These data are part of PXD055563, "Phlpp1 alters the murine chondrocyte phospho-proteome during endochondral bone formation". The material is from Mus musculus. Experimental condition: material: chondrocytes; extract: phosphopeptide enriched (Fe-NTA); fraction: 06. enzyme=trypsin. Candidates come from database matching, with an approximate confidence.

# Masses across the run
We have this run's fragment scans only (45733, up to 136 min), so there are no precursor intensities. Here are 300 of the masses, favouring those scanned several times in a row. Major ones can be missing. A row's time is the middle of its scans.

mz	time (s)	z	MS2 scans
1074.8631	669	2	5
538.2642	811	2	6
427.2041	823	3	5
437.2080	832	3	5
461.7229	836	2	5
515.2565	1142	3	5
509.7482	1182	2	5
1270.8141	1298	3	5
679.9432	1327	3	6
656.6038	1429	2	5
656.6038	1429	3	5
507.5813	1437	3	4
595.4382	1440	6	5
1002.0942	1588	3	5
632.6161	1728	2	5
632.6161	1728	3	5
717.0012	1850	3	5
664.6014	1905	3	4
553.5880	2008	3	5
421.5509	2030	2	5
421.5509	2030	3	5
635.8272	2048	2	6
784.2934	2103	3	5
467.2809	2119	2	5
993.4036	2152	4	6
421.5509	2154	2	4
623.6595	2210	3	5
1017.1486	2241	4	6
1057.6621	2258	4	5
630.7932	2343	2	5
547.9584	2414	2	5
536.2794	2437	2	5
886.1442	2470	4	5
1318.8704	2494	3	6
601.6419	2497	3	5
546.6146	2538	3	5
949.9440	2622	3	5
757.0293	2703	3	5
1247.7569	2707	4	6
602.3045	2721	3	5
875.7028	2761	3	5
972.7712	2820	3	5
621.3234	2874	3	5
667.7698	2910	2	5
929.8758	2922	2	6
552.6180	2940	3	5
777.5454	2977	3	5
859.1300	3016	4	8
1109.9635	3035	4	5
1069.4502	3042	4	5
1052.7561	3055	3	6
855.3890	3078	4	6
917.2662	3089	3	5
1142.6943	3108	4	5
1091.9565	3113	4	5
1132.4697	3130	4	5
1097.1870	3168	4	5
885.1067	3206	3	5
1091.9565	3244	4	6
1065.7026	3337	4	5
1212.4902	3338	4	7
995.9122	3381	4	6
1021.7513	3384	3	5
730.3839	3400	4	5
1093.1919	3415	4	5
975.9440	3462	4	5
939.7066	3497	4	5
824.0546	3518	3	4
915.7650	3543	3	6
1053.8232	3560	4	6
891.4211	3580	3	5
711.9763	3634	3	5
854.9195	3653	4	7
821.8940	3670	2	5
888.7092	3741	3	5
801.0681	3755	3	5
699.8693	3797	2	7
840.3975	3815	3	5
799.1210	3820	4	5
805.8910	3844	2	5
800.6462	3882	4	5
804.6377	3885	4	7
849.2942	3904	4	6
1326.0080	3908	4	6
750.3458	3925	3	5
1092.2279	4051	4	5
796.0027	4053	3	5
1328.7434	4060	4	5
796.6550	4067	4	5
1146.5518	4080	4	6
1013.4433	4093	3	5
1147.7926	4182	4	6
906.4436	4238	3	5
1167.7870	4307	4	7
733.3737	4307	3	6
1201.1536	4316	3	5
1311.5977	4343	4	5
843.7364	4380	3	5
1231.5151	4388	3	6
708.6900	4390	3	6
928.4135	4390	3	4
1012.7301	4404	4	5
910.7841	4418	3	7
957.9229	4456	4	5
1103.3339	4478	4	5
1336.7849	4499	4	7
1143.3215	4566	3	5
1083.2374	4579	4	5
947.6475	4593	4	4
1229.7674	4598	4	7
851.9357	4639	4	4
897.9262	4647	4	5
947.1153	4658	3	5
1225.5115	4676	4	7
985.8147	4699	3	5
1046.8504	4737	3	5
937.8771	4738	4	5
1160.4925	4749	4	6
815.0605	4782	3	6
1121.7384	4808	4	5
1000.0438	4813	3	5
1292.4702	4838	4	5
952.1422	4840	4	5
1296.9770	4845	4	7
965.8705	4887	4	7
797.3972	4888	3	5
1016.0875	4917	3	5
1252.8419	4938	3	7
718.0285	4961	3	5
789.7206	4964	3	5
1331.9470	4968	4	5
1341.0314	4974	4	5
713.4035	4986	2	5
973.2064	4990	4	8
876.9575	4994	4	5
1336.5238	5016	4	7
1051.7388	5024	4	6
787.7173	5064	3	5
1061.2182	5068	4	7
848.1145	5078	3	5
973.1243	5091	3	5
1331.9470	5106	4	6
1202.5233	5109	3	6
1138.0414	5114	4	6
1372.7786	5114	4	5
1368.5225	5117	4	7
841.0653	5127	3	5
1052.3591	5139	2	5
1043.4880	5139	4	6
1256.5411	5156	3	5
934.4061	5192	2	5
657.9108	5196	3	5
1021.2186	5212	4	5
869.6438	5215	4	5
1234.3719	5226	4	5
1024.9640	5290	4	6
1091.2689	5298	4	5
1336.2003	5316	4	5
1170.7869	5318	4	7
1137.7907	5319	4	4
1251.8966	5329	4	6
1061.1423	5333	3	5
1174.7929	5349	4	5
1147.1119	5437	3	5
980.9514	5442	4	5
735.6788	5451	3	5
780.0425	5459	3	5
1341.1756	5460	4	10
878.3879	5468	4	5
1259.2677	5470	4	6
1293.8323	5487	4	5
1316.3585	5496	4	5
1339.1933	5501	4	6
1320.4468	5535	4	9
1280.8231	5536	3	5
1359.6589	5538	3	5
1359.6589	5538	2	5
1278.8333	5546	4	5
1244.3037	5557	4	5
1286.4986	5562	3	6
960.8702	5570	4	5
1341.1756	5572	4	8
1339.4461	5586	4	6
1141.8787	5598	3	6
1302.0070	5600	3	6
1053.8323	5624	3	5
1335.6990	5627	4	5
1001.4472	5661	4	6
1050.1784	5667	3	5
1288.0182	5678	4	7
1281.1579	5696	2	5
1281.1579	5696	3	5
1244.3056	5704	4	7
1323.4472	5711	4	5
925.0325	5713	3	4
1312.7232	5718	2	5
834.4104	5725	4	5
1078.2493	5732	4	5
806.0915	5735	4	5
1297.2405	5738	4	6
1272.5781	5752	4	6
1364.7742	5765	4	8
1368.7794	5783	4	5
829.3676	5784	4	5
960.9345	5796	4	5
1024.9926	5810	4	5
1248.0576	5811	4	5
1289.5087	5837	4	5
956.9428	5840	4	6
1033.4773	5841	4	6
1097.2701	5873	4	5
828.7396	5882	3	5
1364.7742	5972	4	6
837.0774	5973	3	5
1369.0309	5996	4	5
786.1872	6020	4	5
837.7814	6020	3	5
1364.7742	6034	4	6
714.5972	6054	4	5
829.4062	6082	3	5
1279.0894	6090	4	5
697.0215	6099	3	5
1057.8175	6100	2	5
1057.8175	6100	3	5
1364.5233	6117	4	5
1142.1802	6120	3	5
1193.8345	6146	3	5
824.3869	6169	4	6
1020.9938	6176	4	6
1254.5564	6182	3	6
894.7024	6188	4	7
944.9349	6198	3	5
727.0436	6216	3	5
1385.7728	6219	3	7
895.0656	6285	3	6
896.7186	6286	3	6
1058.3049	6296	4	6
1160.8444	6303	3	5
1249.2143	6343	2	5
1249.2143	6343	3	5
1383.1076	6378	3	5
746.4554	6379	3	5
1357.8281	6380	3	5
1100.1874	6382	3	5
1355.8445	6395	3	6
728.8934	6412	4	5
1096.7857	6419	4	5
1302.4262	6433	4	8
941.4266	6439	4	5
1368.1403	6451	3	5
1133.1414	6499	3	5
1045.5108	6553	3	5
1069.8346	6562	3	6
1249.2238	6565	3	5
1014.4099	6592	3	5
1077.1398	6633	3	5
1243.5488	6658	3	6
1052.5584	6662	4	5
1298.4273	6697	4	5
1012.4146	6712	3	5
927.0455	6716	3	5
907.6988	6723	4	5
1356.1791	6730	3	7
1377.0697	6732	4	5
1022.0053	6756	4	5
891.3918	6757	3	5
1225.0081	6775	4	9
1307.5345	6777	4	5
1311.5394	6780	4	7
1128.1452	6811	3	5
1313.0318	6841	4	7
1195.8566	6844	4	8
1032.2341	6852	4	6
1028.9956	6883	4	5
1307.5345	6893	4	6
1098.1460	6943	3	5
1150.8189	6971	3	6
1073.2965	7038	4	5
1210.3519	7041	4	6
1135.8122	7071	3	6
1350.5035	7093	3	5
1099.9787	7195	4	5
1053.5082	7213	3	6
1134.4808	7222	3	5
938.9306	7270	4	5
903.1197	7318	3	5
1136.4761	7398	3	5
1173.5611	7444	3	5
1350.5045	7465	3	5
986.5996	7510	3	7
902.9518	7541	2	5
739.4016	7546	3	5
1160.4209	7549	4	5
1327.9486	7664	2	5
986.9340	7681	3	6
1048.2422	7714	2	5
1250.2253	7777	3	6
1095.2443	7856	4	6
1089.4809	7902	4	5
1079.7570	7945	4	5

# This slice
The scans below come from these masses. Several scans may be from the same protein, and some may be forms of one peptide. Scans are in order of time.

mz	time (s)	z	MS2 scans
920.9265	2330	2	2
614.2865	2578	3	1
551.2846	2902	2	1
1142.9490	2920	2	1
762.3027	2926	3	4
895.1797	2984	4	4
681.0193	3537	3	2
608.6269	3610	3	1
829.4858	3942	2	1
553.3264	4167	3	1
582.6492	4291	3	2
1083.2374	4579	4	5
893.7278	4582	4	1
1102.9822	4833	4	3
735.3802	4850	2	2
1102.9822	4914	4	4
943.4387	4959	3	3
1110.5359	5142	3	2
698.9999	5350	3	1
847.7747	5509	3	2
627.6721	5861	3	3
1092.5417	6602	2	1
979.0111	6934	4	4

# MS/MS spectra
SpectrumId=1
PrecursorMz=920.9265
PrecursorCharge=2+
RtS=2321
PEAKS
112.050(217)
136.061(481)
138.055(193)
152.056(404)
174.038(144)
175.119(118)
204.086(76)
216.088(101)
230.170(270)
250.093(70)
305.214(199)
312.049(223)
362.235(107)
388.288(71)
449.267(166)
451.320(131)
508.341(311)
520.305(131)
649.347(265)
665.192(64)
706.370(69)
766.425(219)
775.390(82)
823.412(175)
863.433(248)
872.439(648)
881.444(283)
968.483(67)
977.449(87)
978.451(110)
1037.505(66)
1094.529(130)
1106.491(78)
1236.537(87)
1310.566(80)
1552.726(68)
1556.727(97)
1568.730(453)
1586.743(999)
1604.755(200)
Call: (tmtpro)-GSAEGS(ph)SDEEGK(tmtpro) [0.95]
Interpreted peaks: y2+ 508.341 | y5+ 881.444 | b4+ 649.347 | y4+ 766.425 | intact tag 305.214 | b2+ 449.267 | b3+ 520.305 | y1+ 451.320 | y8-H3PO4+ 1094.529 | b1+ 362.235 | b8-H3PO4+ 977.449 | b6-H3PO4+ 775.390 | b9-H3PO4+ 1106.491 | b5+ 706.370 | y6+ 968.483 | y7-H3PO4+ 1037.505

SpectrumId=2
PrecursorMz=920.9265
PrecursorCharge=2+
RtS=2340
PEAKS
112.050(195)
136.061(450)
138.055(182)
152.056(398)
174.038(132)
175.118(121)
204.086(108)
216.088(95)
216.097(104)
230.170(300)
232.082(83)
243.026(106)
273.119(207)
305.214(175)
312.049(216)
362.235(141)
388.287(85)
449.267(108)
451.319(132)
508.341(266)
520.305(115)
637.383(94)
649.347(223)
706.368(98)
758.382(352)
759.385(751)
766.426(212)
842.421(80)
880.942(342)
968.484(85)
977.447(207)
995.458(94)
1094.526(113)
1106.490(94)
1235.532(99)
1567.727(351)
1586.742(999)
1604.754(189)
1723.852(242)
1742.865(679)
Same precursor as scan 1 and at about the same time. The peaks in common include scan 1's b2+, b3+, b4+, b5+, y1+, y2+, y4+ and y6+.
Call: (tmtpro)-GSAEGS(ph)SDEEGK(tmtpro) [0.95]
Interpreted peaks: y2+ 508.341 | b4+ 649.347 | y4+ 766.426 | b8-H3PO4+ 977.447 | intact tag 305.214 | b1+ 362.235 | y1+ 451.319 | b3+ 520.305 | y8-H3PO4+ 1094.526 | b2+ 449.267 | b10-H3PO4+ 1235.532 | b5+ 706.368 | y3+ 637.383 | b9-H3PO4+ 1106.490 | y6+ 968.484

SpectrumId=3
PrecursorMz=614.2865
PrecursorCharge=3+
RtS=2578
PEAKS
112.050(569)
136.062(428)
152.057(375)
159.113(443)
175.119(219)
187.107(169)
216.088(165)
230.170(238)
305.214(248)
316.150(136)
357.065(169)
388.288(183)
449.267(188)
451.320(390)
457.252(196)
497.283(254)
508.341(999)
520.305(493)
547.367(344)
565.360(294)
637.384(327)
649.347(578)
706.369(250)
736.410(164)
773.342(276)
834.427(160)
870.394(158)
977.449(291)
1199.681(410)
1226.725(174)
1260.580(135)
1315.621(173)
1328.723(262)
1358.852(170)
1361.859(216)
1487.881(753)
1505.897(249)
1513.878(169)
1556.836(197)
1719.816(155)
The same neutral mass as scan 1, in a different charge state, but 4 min later. A modification may sit on another residue here, which would move the fragments between the two sites. Recurring here: scan 1's b2+, b3+, b4+, b5+, y1+ and y2+.
Call: (tmtpro)-GSAEGSS(ph)DEEGK(tmtpro) [0.55]; or (tmtpro)-GSAEGS(ph)SDEEGK(tmtpro) [0.45]
Positional isomers that this scan does not fully resolve.
Interpreted peaks (best match): y2+ 508.341 | b4+ 649.347 | b3+ 520.305 | y1+ 451.320 | y3+ 637.384 | b8-H3PO4+ 977.449 | b5+ 706.369 | intact tag 305.214 | b2+ 449.267

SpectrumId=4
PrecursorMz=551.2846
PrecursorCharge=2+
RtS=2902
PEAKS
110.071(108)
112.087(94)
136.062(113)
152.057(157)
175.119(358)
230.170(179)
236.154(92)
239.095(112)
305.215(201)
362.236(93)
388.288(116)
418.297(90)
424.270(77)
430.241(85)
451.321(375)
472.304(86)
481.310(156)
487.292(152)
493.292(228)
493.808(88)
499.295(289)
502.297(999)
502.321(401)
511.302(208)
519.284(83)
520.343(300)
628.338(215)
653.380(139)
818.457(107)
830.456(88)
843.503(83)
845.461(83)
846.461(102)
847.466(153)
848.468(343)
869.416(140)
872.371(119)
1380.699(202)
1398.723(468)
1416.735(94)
Call: (tmtpro)-LSS(ph)TGPR [0.25]; or (tmtpro)-LS(ph)STGPR [0.15]; or something else [0.60]
Positional isomers that this scan does not fully resolve.
Interpreted peaks (best match): precursor-H3PO4++ 502.297 | y1+ 175.119 | intact tag 305.215 | imm. R-NH3 112.087 | b1+ 418.297 | y4+ 430.241

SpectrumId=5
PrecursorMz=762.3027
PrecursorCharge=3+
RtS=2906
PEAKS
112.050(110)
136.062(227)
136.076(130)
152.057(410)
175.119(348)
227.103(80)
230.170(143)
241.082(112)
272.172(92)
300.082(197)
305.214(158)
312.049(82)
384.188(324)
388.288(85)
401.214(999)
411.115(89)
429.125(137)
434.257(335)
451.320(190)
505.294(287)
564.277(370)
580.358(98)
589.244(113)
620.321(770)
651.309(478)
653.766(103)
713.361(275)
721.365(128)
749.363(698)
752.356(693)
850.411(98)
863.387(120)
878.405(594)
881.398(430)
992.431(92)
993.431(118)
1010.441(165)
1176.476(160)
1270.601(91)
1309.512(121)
Call: (tmtpro)-EADEEDS(ph)DEETSYPER [0.99]
Interpreted peaks: y3+ 401.214 | b3+ 620.321 | b4+ 749.363 | y6+ 752.356 | b5+ 878.405 | y5+ 651.309 | y7+ 881.398 | y4+ 564.277 | y1+ 175.119 | b1+ 434.257 | y3-NH3+ 384.188 | b2+ 505.294 | y8+ 1010.441 | intact tag 305.214 | imm. Y 136.076 | a4+ 721.365 | y11-H3PO4+ 1309.512 | y7-H2O+ 863.387 | b6+ 993.431 | a5+ 850.411 | y8-H2O+ 992.431 | int PE 227.103

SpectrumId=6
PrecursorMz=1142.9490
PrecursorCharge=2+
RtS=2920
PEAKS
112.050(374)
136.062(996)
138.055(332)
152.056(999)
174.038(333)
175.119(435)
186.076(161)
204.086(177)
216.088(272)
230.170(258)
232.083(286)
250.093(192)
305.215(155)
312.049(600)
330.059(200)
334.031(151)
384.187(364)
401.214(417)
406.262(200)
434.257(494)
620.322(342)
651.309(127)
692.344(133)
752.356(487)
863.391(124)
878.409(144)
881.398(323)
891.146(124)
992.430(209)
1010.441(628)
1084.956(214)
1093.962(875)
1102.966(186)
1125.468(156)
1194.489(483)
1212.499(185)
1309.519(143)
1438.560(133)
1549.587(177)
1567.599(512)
Same neutral mass as scan 5, at another charge and at about the same time. Recurring here: scan 5's b3+, b5+, y1+, y3+, y5+, y6+, y7+ and y8+.
Call: (tmtpro)-EADEEDS(ph)DEETSYPER [0.99]
Interpreted peaks: precursor-H3PO4++ 1093.962 | y8+ 1010.441 | y13-H3PO4+ 1567.599 | b1+ 434.257 | y6+ 752.356 | y10-H3PO4+ 1194.489 | y1+ 175.119 | y3+ 401.214 | y3-NH3+ 384.187 | b3+ 620.322 | y7+ 881.398 | y8-H2O+ 992.430 | a1+ 406.262 | y9+ 1125.468 | intact tag 305.215 | b5+ 878.409 | y11-H3PO4+ 1309.519 | y12-H3PO4+ 1438.560 | y5+ 651.309 | y7-H2O+ 863.391

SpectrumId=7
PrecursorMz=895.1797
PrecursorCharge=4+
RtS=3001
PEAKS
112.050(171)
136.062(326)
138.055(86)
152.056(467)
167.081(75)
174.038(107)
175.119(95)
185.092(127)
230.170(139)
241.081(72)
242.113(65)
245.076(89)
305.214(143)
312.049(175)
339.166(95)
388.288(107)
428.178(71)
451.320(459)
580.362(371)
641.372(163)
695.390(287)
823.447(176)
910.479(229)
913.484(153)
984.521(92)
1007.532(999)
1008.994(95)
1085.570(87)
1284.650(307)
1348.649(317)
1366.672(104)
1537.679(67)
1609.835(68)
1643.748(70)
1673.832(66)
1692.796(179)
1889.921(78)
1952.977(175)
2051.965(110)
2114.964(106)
Call: (ac)-M(ox)EEGGRDK(tmtpro)TPVQS(ph)QQPSATTPSGADEK(tmtpro) [0.25]; or (ac)-M(ox)EEGGRDK(tmtpro)TPVQSQQPS(ph)ATTPSGADEK(tmtpro) [0.20]; or (ac)-M(ox)EEGGRDK(tmtpro)TPVQSQQPSATT(ph)PSGADEK(tmtpro) [0.15]; or (ac)-M(ox)EEGGRDK(tmtpro)T(ph)PVQSQQPSATTPSGADEK(tmtpro) [0.15]; or something else [0.25]
Positional isomers that this scan does not fully resolve.
Interpreted peaks (best match): y7+ 1007.532 | y1+ 451.320 | y2+ 580.362 | b9-H2O+ 1348.649 | y3+ 695.390 | y6+ 910.479 | y5+ 823.447 | intact tag 305.214 | int PS 185.092 | int DE 245.076 | int PS-H2O 167.081 | int PSGAD 428.178 | int PSG 242.113

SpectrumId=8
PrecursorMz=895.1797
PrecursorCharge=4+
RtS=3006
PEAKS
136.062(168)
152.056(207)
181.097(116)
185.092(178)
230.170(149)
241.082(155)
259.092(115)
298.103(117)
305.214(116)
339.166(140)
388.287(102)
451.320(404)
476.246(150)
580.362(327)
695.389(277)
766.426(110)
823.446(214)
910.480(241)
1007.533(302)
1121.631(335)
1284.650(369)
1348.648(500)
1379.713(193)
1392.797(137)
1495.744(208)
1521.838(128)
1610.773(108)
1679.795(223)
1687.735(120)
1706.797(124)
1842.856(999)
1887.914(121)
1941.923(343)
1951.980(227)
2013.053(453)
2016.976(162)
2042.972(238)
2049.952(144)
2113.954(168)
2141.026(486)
Call: (ac)-M(ox)EEGGRDK(tmtpro)T(ph)PVQSQQPSATTPSGADEK(tmtpro) [0.65]; or (ac)-M(ox)EEGGRDK(tmtpro)TPVQS(ph)QQPSATTPSGADEK(tmtpro) [0.10]; or (ac)-M(ox)EEGGRDK(tmtpro)TPVQSQQPSATT(ph)PSGADEK(tmtpro) [0.05]; or something else [0.20]
Positional isomers that this scan does not fully resolve.
Interpreted peaks (best match): b9-H3PO4+ 1348.648 | y1+ 451.320 | y2+ 580.362 | y7+ 1007.533 | y3+ 695.389 | y6+ 910.480 | y5+ 823.446 | b15+ 2113.954 | b15-CH4SO+ 2049.952 | b12-CH4SO+ 1706.797 | b14-H3PO4+ 1887.914 | intact tag 305.214 | y4+ 766.426

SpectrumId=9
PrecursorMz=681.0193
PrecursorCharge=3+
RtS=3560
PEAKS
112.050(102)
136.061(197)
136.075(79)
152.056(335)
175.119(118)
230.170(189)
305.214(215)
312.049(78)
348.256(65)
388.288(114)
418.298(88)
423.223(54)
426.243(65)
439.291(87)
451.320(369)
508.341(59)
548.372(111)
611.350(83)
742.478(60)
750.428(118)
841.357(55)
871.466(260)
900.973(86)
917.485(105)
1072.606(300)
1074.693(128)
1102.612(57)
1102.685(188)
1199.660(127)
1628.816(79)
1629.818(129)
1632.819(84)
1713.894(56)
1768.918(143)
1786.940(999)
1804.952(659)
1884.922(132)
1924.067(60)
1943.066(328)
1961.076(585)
Call: (tmtpro)-LSSTGPRS(ph)PYC(cam)K(tmtpro) [0.85]; or something else [0.15]
Interpreted peaks: y1+ 451.320 | b8-H3PO4+ 1072.606 | y4+ 871.466 | intact tag 305.214 | b5+ 750.428 | b1+ 418.298 | y2+ 611.350 | imm. Y 136.075

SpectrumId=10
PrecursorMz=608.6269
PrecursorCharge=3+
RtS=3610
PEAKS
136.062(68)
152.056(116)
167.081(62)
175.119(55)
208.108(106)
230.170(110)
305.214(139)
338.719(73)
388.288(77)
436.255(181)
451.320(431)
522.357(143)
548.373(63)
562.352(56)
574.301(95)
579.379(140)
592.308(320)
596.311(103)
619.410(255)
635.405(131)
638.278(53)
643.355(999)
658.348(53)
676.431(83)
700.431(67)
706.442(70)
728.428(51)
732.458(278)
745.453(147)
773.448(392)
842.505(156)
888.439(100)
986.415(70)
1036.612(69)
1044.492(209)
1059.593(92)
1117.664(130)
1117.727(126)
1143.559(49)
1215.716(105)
Call: (tmtpro)-MSS(ph)PPPS(ph)PQK(tmtpro) [0.85]; or (tmtpro)-MS(ph)SPPPS(ph)PQK(tmtpro) [0.10]
Positional isomers that this scan does not fully resolve.
Interpreted peaks (best match): y1+ 451.320 | b3-H3PO4+ 592.308 | b1+ 436.255 | y5-H3PO4+ 842.505 | y4-H3PO4+ 745.453 | y2+ 579.379 | intact tag 305.214 | y3+ 676.431 | y3++ 338.719 | y7-H3PO4+ 1036.612 | y2-NH3+ 562.352

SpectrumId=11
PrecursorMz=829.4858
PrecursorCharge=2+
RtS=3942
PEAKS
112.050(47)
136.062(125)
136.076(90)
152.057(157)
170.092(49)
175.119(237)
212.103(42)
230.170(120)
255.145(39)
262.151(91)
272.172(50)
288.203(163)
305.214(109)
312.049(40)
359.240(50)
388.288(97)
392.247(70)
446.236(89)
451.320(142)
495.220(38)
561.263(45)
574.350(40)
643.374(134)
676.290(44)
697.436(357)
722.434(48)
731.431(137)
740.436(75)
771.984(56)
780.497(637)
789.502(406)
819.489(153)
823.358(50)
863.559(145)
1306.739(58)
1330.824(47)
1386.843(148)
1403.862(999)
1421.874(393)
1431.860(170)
Call: (tmtpro)-GK(tmtpro)S(ph)PQLALR [0.99]
Interpreted peaks: precursor-H3PO4++ 780.497 | y6+ 697.436 | y1+ 175.119 | y2+ 288.203 | b3-H3PO4+ 863.559 | intact tag 305.214 | y3+ 359.240

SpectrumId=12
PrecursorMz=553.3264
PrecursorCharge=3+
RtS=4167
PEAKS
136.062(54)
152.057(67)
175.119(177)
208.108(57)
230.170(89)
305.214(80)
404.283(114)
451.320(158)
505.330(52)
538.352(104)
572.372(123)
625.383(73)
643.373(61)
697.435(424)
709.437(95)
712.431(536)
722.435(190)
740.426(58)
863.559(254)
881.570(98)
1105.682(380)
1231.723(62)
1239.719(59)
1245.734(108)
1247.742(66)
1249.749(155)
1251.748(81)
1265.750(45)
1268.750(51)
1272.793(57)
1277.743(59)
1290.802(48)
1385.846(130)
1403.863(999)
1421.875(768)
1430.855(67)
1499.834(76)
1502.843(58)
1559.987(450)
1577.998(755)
Call: (tmtpro)-GK(tmtpro)S(ph)PQLALR [0.90]
Interpreted peaks: y6+ 697.435 | b3-H3PO4+ 863.559 | y1+ 175.119 | intact tag 305.214 | b7-H3PO4+ 1272.793

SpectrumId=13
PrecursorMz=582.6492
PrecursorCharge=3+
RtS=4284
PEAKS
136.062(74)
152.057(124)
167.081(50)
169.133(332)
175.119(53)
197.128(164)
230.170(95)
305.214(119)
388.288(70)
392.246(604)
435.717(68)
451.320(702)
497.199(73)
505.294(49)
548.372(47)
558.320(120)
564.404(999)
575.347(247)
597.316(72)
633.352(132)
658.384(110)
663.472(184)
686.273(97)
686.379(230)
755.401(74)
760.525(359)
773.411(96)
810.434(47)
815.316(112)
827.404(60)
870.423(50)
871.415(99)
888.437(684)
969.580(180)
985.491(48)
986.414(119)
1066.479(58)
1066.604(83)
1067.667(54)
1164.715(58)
Call: (tmtpro)-SPS(ph)QSDPVLK(tmtpro) [0.80]; or (tmtpro)-SPSQS(ph)DPVLK(tmtpro) [0.15]
Positional isomers that this scan does not fully resolve.
Interpreted peaks (best match): y2+ 564.404 | y1+ 451.320 | b6-H3PO4+ 888.437 | b1+ 392.246 | y4+ 760.525 | int PV-CO 169.133 | b4-H3PO4+ 686.379 | y3+ 663.472 | int PV 197.128 | b3-H3PO4+ 558.320 | b6+ 986.414 | intact tag 305.214 | b5-H3PO4+ 773.411 | b7-H3PO4+ 985.491

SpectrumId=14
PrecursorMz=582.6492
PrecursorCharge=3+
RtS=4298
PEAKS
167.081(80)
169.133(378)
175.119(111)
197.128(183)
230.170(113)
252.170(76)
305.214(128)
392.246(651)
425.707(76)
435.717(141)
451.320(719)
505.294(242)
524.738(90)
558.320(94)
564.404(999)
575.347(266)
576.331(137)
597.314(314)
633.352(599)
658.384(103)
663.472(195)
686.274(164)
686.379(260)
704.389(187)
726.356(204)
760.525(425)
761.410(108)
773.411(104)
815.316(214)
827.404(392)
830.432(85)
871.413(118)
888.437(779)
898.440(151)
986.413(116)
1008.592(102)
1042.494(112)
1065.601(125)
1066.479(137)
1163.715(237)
Call: (tmtpro)-SPSQS(ph)DPVLK(tmtpro) [0.99]
Interpreted peaks: y2+ 564.404 | b6-H3PO4+ 888.437 | y1+ 451.320 | b1+ 392.246 | y4+ 760.525 | int PV-CO 169.133 | b4-H2O+ 686.379 | y3+ 663.472 | b4+ 704.389 | int PV 197.128 | b3+ 576.331 | intact tag 305.214 | b6+ 986.413 | b5-H3PO4+ 773.411 | b3-H2O+ 558.320

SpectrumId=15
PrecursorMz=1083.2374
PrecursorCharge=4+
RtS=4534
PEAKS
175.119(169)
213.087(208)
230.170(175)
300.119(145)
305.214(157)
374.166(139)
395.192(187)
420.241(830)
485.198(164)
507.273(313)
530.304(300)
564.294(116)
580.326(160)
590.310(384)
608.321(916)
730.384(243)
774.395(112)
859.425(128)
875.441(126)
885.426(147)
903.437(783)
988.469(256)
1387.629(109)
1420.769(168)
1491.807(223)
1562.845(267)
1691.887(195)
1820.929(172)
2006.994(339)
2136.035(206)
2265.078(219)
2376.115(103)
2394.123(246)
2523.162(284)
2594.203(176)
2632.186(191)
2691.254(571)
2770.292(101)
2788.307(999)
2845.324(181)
Call: (tmtpro)-N(deam)S(ph)TPSEPDSGQGPPAEEEEGEEEAAK(tmtpro)EEAEAQGVR [0.90]
Interpreted peaks: y23+ 2788.307 | b1+ 420.241 | b6-H3PO4+ 903.437 | y22+ 2691.254 | b3-H3PO4+ 590.310 | y16+ 2006.994 | y5+ 530.304 | y20+ 2523.162 | y12+ 1562.845 | y9+ 988.469 | y19+ 2394.123 | y7+ 730.384 | y11+ 1491.807 | y18+ 2265.078 | int PD 213.087 | y17+ 2136.035 | y13+ 1691.887 | int PPAE 395.192 | y24+ 2845.324 | y21+ 2594.203 | y14+ 1820.929 | y1+ 175.119 | y10+ 1420.769 | int PDSGQ 485.198 | intact tag 305.214 | int PDS 300.119 | y8+ 859.425 | b5-H3PO4+ 774.395 | b11-H3PO4+ 1387.629 | y19-H2O+ 2376.115 | y23-H2O+ 2770.292

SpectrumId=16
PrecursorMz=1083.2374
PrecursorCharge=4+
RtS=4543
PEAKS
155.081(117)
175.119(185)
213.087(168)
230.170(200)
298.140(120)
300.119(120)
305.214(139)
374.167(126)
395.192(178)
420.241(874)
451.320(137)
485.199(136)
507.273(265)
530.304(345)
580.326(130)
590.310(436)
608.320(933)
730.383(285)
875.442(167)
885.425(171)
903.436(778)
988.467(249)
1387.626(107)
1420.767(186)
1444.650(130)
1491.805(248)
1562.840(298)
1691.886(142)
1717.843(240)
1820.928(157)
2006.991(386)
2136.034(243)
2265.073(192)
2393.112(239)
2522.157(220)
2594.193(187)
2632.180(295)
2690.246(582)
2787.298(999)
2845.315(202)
The same precursor as scan 15 and at about the same time. The peaks in common include scan 15's y12+, y13+, y14+, y16+, y17+, y18+, y21+ and y24+.
Call: (tmtpro)-N(deam)S(ph)TPSEPDSGQGPPAEEEEGEEEAAK(tmtpro)EEAEAQGVR [0.90]
Interpreted peaks: b1+ 420.241 | b6-H3PO4+ 903.436 | b3-H3PO4+ 590.310 | y16+ 2006.991 | y5+ 530.304 | y12+ 1562.840 | y7+ 730.383 | y9+ 988.467 | y11+ 1491.805 | y17+ 2136.034 | y24+ 2845.315 | y18+ 2265.073 | y21+ 2594.193 | y10+ 1420.767 | y1+ 175.119 | int PPAE 395.192 | int PD 213.087 | y14+ 1820.928 | y13+ 1691.886 | intact tag 305.214 | int PDSGQ 485.199 | b12-H3PO4+ 1444.650 | int PAE 298.140 | int PDS 300.119 | int GP 155.081 | b11-H3PO4+ 1387.626

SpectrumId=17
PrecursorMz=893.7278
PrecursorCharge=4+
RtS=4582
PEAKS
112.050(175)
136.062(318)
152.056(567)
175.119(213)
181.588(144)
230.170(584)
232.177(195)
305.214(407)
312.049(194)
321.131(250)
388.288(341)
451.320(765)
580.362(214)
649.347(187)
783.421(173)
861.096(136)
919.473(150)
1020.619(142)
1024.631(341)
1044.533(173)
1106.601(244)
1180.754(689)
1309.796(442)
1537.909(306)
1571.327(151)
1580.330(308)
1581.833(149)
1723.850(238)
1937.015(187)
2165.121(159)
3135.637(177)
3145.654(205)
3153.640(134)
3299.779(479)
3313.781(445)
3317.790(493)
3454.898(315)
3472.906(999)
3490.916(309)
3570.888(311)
Call: (tmtpro)-GSAEGS(ph)SDEEGK(tmtpro)LVIDEPAK(tmtpro)EK(tmtpro) [0.60]; or (tmtpro)-GSAEGSS(ph)DEEGK(tmtpro)LVIDEPAK(tmtpro)EK(tmtpro) [0.30]
Positional isomers that this scan does not fully resolve.
Interpreted peaks (best match): y1+ 451.320 | y5+ 1180.754 | y6+ 1309.796 | intact tag 305.214 | y8+ 1537.909 | y2+ 580.362 | b4+ 649.347 | b14-H3PO4+ 1937.015 | b16-H3PO4+ 2165.121 | b13-H3PO4++ 919.473

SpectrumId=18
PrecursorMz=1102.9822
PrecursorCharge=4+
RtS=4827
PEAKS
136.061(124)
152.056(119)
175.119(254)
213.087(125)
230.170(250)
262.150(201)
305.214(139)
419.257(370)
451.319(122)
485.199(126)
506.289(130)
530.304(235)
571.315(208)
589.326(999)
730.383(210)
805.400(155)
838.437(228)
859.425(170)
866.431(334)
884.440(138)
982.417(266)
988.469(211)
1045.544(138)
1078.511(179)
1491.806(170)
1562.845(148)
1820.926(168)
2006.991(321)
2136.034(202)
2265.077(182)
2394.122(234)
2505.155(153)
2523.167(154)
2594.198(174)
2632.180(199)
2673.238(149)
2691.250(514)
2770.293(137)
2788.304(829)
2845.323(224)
Compared with scan 15, the neutral mass is about 78.98 Da heavier. The peaks in common include that scan's y17+, y18+, y19+, y20+, y21+, y22+, y23+ and y24+.
Call: (tmtpro)-NST(ph)PS(ph)EPDSGQGPPAEEEEGEEEAAK(tmtpro)EEAEAQGVR [0.85]; or (tmtpro)-NST(ph)PSEPDS(ph)GQGPPAEEEEGEEEAAK(tmtpro)EEAEAQGVR [0.15]
Positional isomers that this scan does not fully resolve.
Interpreted peaks (best match): b3-H3PO4+ 589.326 | y23+ 2788.304 | y22+ 2691.250 | b1+ 419.257 | y16+ 2006.991 | b6-H3PO4+ 982.417 | y1+ 175.119 | y5+ 530.304 | y19+ 2394.122 | y24+ 2845.323 | y9+ 988.469 | y7+ 730.383 | y17+ 2136.034 | y18+ 2265.077 | y21+ 2594.198 | y11+ 1491.806 | y8+ 859.425 | y14+ 1820.926 | y20+ 2523.167 | y20-H2O+ 2505.155 | y22-H2O+ 2673.238 | y12+ 1562.845 | intact tag 305.214 | y23-H2O+ 2770.293 | b2+ 506.289 | int PDSGQ 485.199 | int PD 213.087

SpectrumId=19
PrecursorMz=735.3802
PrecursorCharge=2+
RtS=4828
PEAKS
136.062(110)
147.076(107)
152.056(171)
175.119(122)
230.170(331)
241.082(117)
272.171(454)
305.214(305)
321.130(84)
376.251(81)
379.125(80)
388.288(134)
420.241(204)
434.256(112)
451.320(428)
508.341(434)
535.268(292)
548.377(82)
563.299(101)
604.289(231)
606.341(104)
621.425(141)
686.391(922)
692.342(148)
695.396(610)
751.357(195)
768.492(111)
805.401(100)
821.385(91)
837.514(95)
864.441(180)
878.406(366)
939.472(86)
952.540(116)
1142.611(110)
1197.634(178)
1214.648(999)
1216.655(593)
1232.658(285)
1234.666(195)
Call: (tmtpro)-DDS(ph)FLGK(tmtpro) [0.99]
Interpreted peaks: precursor-H3PO4++ 686.391 | y2+ 508.341 | y1+ 451.320 | intact tag 305.214 | b2+ 535.268 | b3-H3PO4+ 604.289 | b1+ 420.241 | b4-H3PO4+ 751.357 | b5-H3PO4+ 864.441 | y3+ 621.425 | y6-H3PO4+ 952.540 | y4+ 768.492 | y5-H3PO4+ 837.514

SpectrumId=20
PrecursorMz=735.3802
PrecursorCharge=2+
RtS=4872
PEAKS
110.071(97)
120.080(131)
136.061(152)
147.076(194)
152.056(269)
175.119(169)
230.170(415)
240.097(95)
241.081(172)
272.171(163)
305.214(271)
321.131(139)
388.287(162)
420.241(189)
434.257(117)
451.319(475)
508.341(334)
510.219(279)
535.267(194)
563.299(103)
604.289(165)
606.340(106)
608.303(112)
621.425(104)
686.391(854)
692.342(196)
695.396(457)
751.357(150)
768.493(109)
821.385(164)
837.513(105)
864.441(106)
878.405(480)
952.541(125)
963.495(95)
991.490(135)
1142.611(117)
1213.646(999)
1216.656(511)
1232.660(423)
Same precursor as scan 19. The peaks in common include that scan's b1+, b2+, y1+, y2+, y3+ and y4+.
Call: (tmtpro)-DDS(ph)FLGK(tmtpro) [0.99]
Interpreted peaks: precursor-H3PO4++ 686.391 | y1+ 451.319 | y2+ 508.341 | intact tag 305.214 | b2+ 535.267 | b1+ 420.241 | b3-H3PO4+ 604.289 | b4-H3PO4+ 751.357 | imm. F 120.080 | y6-H3PO4+ 952.541 | y4+ 768.493 | b5-H3PO4+ 864.441 | y5-H3PO4+ 837.513 | y3+ 621.425

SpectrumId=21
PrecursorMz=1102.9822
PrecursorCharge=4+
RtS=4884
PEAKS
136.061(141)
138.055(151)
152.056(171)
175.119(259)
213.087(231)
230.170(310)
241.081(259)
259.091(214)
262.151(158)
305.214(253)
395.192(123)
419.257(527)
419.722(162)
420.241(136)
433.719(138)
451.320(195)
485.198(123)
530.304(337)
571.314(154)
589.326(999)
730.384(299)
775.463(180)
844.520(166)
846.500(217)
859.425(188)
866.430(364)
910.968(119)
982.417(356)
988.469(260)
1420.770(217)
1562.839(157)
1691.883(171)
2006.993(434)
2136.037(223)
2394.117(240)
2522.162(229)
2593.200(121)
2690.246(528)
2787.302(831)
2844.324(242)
Same precursor as scan 18. Shared peaks include scan 18's y5+, y7+, y8+, y9+, y12+, y16+, y17+ and y19+.
Call: (tmtpro)-NST(ph)PS(ph)EPDSGQGPPAEEEEGEEEAAK(tmtpro)EEAEAQGVR [0.60]; or (tmtpro)-NS(ph)TPS(ph)EPDSGQGPPAEEEEGEEEAAK(tmtpro)EEAEAQGVR [0.20]; or (tmtpro)-NST(ph)PSEPDS(ph)GQGPPAEEEEGEEEAAK(tmtpro)EEAEAQGVR [0.05]; or something else [0.15]
Positional isomers that this scan does not fully resolve.
Interpreted peaks (best match): b3-H3PO4+ 589.326 | b1+ 419.257 | y16+ 2006.993 | b6-H3PO4+ 982.417 | y5+ 530.304 | y7+ 730.384 | y9+ 988.469 | y1+ 175.119 | int EE-H2O 241.081 | intact tag 305.214 | y19+ 2394.117 | int PD 213.087 | y17+ 2136.037 | y10+ 1420.770 | int EE 259.091 | y8+ 859.425 | y13+ 1691.883 | y12+ 1562.839 | int PDSGQ 485.198 | int PPAE 395.192 | y14++ 910.968

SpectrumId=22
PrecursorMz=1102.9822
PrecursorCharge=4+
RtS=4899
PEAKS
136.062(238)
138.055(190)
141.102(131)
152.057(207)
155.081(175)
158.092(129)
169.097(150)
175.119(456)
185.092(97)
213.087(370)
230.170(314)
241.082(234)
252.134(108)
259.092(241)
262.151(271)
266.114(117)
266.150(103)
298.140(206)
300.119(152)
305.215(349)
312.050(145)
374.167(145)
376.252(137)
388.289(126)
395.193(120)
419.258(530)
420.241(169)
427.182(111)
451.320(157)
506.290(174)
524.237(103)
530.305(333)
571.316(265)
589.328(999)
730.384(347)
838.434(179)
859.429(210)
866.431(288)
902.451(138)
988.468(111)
The same precursor as scan 18. A modification may sit on another residue here, which would move the fragments between the two sites. Recurring here: scan 18's b1+, b2+, y1+, y5+, y7+, y8+ and y9+.
Call: (tmtpro)-NST(ph)PSEPDS(ph)GQGPPAEEEEGEEEAAK(tmtpro)EEAEAQGVR [0.75]; or (tmtpro)-NST(ph)PS(ph)EPDSGQGPPAEEEEGEEEAAK(tmtpro)EEAEAQGVR [0.05]; or (tmtpro)-NSTPS(ph)EPDS(ph)GQGPPAEEEEGEEEAAK(tmtpro)EEAEAQGVR [0.05]
Positional isomers that this scan does not fully resolve.
Interpreted peaks (best match): b3-H3PO4+ 589.328 | b1+ 419.258 | y1+ 175.119 | intact tag 305.215 | y7+ 730.384 | y5+ 530.305 | y8+ 859.429 | int PAE 298.140 | b2+ 506.290 | b6-H3PO4+ 902.451 | y1-NH3+ 158.092 | int PPAE 395.193 | y9+ 988.468 | int PAEE 427.182 | int GPP 252.134 | int PPAEE 524.237 | int PPA 266.150

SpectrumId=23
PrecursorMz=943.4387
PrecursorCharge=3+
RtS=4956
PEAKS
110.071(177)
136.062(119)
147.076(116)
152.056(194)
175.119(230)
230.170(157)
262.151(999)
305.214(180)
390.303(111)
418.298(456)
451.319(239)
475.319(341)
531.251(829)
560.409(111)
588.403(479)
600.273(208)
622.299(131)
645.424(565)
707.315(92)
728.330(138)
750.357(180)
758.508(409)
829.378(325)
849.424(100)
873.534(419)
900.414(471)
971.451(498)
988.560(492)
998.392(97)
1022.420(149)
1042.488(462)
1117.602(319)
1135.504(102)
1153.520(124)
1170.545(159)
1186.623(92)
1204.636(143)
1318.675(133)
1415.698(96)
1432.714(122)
Call: (tmtpro)-LGLGLDDESNNQQAAATQS(ph)PGDSR [0.99]
Interpreted peaks: y2+ 262.151 | y5+ 531.251 | b4+ 645.424 | y10-H3PO4+ 971.451 | b7+ 988.560 | b3+ 588.403 | y9-H3PO4+ 900.414 | y11-H3PO4+ 1042.488 | b1+ 418.298 | b6+ 873.534 | b5+ 758.508 | b2+ 475.319 | y8-H3PO4+ 829.378 | b8+ 1117.602 | y1+ 175.119 | y6-H3PO4+ 600.273 | intact tag 305.214 | y12-H3PO4+ 1170.545 | b9+ 1204.636 | y7-H3PO4+ 728.330 | b10+ 1318.675 | b11+ 1432.714 | a3+ 560.409 | a1+ 390.303 | y9+ 998.392 | b11-NH3+ 1415.698 | b9-H2O+ 1186.623

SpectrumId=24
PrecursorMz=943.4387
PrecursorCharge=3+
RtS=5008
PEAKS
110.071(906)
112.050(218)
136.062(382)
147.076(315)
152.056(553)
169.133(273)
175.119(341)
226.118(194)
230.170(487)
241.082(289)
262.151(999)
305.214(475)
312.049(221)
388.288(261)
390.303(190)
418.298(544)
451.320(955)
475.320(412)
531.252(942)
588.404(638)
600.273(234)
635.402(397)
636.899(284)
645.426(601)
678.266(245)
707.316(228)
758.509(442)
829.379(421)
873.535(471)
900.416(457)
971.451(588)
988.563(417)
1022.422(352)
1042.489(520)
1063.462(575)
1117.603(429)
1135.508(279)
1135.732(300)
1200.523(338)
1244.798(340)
Same precursor as scan 23. Recurring here: that scan's b4+, b5+, b6+, b7+, b8+, y1+, y2+ and y5+.
Call: (tmtpro)-LGLGLDDESNNQQAAATQS(ph)PGDSR [0.99]
Interpreted peaks: y2+ 262.151 | y5+ 531.252 | b3+ 588.404 | b4+ 645.426 | y10-H3PO4+ 971.451 | b1+ 418.298 | y11-H3PO4+ 1042.489 | intact tag 305.214 | b6+ 873.535 | y9-H3PO4+ 900.416 | b5+ 758.509 | b8+ 1117.603 | y8-H3PO4+ 829.379 | b7+ 988.563 | b2+ 475.320 | y1+ 175.119 | y6-H3PO4+ 600.273 | a1+ 390.303

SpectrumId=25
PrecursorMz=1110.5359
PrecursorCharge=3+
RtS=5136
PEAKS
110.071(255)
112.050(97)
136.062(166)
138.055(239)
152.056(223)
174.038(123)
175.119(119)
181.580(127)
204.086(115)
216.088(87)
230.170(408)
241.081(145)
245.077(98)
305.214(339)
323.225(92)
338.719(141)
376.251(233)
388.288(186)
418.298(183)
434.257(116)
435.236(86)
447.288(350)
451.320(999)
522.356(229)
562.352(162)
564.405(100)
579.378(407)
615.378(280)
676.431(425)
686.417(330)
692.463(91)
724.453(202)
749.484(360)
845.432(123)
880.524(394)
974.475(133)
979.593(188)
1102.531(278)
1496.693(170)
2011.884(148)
Call: (tmtpro)-LNES(ph)DEQHQENEGTNQLVMGIQK(tmtpro) [0.99]
Interpreted peaks: y1+ 451.320 | y2+ 579.378 | y5+ 880.524 | y4+ 749.484 | intact tag 305.214 | b7-H3PO4+ 1102.531 | imm. H 110.071 | y6+ 979.593 | b1+ 418.298 | b10-H3PO4+ 1496.693 | y2-NH3+ 562.352 | b15-H3PO4+ 2011.884 | b6-H3PO4+ 974.475 | b5-H3PO4+ 845.432 | int DE 245.077 | y3+ 692.463

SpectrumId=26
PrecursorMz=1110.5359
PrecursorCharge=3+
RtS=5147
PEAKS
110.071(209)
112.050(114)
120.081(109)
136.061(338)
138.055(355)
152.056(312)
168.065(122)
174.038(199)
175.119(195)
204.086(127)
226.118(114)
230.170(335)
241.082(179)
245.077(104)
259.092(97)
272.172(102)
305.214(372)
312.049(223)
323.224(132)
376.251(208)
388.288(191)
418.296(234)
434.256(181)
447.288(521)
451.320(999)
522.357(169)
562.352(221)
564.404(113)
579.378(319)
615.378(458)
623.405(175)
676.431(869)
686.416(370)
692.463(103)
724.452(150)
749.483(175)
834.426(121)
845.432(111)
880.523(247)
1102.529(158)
The same precursor as scan 25 and at about the same time. The peaks in common include that scan's b1+, y1+, y2+, y3+, y4+ and y5+.
Call: (tmtpro)-LNES(ph)DEQHQENEGTNQLVMGIQK(tmtpro) [0.90]
Interpreted peaks: y1+ 451.320 | intact tag 305.214 | y2+ 579.378 | y5+ 880.523 | b1+ 418.296 | y2-NH3+ 562.352 | imm. H 110.071 | y4+ 749.483 | b7-H3PO4+ 1102.529 | b5-H3PO4+ 845.432 | y3+ 692.463

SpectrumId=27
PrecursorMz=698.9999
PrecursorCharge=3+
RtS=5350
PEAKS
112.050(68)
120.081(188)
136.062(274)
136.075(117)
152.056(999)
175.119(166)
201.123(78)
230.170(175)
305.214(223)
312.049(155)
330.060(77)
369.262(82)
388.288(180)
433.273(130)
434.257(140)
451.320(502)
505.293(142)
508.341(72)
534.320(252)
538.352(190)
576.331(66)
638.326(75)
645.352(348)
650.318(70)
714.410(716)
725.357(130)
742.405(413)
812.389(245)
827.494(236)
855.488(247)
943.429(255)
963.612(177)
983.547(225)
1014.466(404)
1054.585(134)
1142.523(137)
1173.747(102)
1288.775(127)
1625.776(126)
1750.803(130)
Call: (tmtpro)-EAAS(ph)PLQAMSSYTAAGR [0.99]
Interpreted peaks: b5-H3PO4+ 742.405 | y10+ 1014.466 | b4-H3PO4+ 645.352 | y9+ 943.429 | b6-H3PO4+ 855.488 | y8+ 812.389 | b7-H3PO4+ 983.547 | intact tag 305.214 | y1+ 175.119 | b2+ 505.293 | b1+ 434.257 | y11+ 1142.523 | b8-H3PO4+ 1054.585 | y7+ 725.357 | imm. Y 136.075 | y6+ 638.326 | b3+ 576.331

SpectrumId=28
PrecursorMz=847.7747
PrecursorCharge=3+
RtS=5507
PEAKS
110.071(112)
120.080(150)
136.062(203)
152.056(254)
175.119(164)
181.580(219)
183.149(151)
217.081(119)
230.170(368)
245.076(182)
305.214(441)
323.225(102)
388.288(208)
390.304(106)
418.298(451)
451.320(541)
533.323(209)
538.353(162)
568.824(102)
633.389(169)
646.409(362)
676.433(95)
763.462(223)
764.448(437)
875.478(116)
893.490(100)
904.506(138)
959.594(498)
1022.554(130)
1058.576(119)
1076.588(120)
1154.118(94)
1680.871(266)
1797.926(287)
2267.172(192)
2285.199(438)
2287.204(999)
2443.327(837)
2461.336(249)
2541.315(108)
Call: not identified

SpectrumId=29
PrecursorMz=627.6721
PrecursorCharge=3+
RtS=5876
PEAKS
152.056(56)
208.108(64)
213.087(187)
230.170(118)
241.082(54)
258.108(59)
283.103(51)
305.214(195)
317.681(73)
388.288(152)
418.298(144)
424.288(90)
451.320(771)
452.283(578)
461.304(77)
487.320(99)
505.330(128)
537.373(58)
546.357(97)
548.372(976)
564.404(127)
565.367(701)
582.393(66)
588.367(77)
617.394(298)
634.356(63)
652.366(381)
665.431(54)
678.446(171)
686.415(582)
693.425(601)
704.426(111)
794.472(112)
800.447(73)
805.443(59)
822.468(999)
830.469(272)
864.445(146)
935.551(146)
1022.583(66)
Call: (tmtpro)-FIQELSGSS(ph)PK(tmtpro) [0.95]; or (tmtpro)-FIQELSGS(ph)SPK(tmtpro) [0.05]
Positional isomers that this scan does not fully resolve.
Interpreted peaks (best match): b4+ 822.468 | y2+ 548.372 | y1+ 451.320 | b2+ 565.367 | b3+ 693.425 | b1+ 452.283 | y3-H3PO4+ 617.394 | intact tag 305.214 | b5+ 935.551 | a4+ 794.472 | y4-H3PO4+ 704.426 | a1+ 424.288 | b6+ 1022.583 | b4-NH3+ 805.443 | int QE 258.108 | a2+ 537.373 | a3+ 665.431

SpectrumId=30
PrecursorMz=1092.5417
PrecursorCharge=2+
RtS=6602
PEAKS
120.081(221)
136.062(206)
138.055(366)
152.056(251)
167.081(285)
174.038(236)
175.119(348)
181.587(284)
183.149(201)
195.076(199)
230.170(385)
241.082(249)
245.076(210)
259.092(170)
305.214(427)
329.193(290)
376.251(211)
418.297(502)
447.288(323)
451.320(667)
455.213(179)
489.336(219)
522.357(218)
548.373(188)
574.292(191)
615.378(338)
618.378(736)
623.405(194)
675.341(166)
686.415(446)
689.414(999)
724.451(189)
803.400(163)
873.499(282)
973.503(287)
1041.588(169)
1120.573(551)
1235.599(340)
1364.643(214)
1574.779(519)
Call: unassigned

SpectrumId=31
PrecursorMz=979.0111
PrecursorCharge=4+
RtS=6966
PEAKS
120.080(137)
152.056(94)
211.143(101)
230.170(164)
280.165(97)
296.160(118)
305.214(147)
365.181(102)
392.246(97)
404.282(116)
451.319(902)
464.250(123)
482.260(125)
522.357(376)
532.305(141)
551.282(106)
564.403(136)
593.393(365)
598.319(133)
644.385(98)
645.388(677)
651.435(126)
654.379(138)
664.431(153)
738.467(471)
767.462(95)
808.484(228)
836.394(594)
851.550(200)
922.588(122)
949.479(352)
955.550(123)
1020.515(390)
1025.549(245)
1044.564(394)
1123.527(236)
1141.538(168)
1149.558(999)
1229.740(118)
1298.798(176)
Call: (tmtpro)-SEAEDLAEPLSSTEGVPTLSQAPS(ph)PLAISSIK(tmtpro) [0.80]; or something else [0.20]
Interpreted peaks: b8+ 1149.558 | y1+ 451.319 | b5+ 836.394 | y4+ 738.467 | b7+ 1020.515 | b6+ 949.479 | y5+ 851.550 | y10-H3PO4+ 1298.798 | intact tag 305.214 | y2+ 564.403 | int PTLSQA 598.319 | y3+ 651.435 | y6+ 922.588 | int PL 211.143 | b1+ 392.246

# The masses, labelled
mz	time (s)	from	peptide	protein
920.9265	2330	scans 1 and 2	(tmtpro)-GSAEGS(ph)SDEEGK(tmtpro)	Hdgf
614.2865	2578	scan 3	(tmtpro)-GSAEGSS(ph)DEEGK(tmtpro) (site uncertain)	Hdgf
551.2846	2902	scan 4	(tmtpro)-LSS(ph)TGPR (only a guess)	Atad2, if the peptide is right
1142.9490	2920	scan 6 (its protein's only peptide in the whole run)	(tmtpro)-EADEEDS(ph)DEETSYPER	Mtres1 (rests on one peptide)
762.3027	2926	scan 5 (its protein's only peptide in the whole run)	(tmtpro)-EADEEDS(ph)DEETSYPER	Mtres1 (rests on one peptide)
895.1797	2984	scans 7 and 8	(ac)-M(ox)EEGGRDK(tmtpro)T(ph)PVQSQQPSATTPSGADEK(tmtpro) (uncertain)	Psmd2, if the peptide is right
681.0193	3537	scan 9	(tmtpro)-LSSTGPRS(ph)PYC(cam)K(tmtpro)	Atad2
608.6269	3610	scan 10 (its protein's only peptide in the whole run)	(tmtpro)-MSS(ph)PPPS(ph)PQK(tmtpro) (site uncertain)	Fndc3a (rests on one peptide)
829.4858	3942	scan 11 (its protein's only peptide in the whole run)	(tmtpro)-GK(tmtpro)S(ph)PQLALR	Ubxn6 (rests on one peptide)
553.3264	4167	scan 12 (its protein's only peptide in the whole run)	(tmtpro)-GK(tmtpro)S(ph)PQLALR	Ubxn6 (rests on one peptide)
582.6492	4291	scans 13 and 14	(tmtpro)-SPSQS(ph)DPVLK(tmtpro)	Glod4
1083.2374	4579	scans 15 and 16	(tmtpro)-N(deam)S(ph)TPSEPDSGQGPPAEEEEGEEEAAK(tmtpro)EEAEAQGVR	Hdgf
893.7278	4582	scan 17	(tmtpro)-GSAEGS(ph)SDEEGK(tmtpro)LVIDEPAK(tmtpro)EK(tmtpro) (site uncertain)	Hdgf
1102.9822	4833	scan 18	(tmtpro)-NST(ph)PS(ph)EPDSGQGPPAEEEEGEEEAAK(tmtpro)EEAEAQGVR (site uncertain)	Hdgf
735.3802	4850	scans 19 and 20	(tmtpro)-DDS(ph)FLGK(tmtpro)	Parva
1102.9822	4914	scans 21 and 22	(tmtpro)-NST(ph)PSEPDS(ph)GQGPPAEEEEGEEEAAK(tmtpro)EEAEAQGVR (site uncertain)	Hdgf
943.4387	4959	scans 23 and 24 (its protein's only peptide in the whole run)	(tmtpro)-LGLGLDDESNNQQAAATQS(ph)PGDSR	Ep300 (rests on one peptide)
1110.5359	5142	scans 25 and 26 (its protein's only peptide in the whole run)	(tmtpro)-LNES(ph)DEQHQENEGTNQLVMGIQK(tmtpro)	Taf7 (rests on one peptide)
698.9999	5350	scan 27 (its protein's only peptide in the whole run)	(tmtpro)-EAAS(ph)PLQAMSSYTAAGR	Nln (rests on one peptide)
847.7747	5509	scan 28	unassigned	-
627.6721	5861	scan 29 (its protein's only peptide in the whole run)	(tmtpro)-FIQELSGSS(ph)PK(tmtpro) (site uncertain)	Tfap4 (rests on one peptide)
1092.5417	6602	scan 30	unassigned	-
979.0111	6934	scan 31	(tmtpro)-SEAEDLAEPLSSTEGVPTLSQAPS(ph)PLAISSIK(tmtpro) (uncertain)	Nfrkb, if the peptide is right

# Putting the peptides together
- Scans 1, 2, 3, 15, 16, 17, 18, 21 and 22: 3 peptides of Hepatoma-derived growth factor (Hdgf, P51859). These scans cover residues 127-148 and 198-232 of its 237 residues.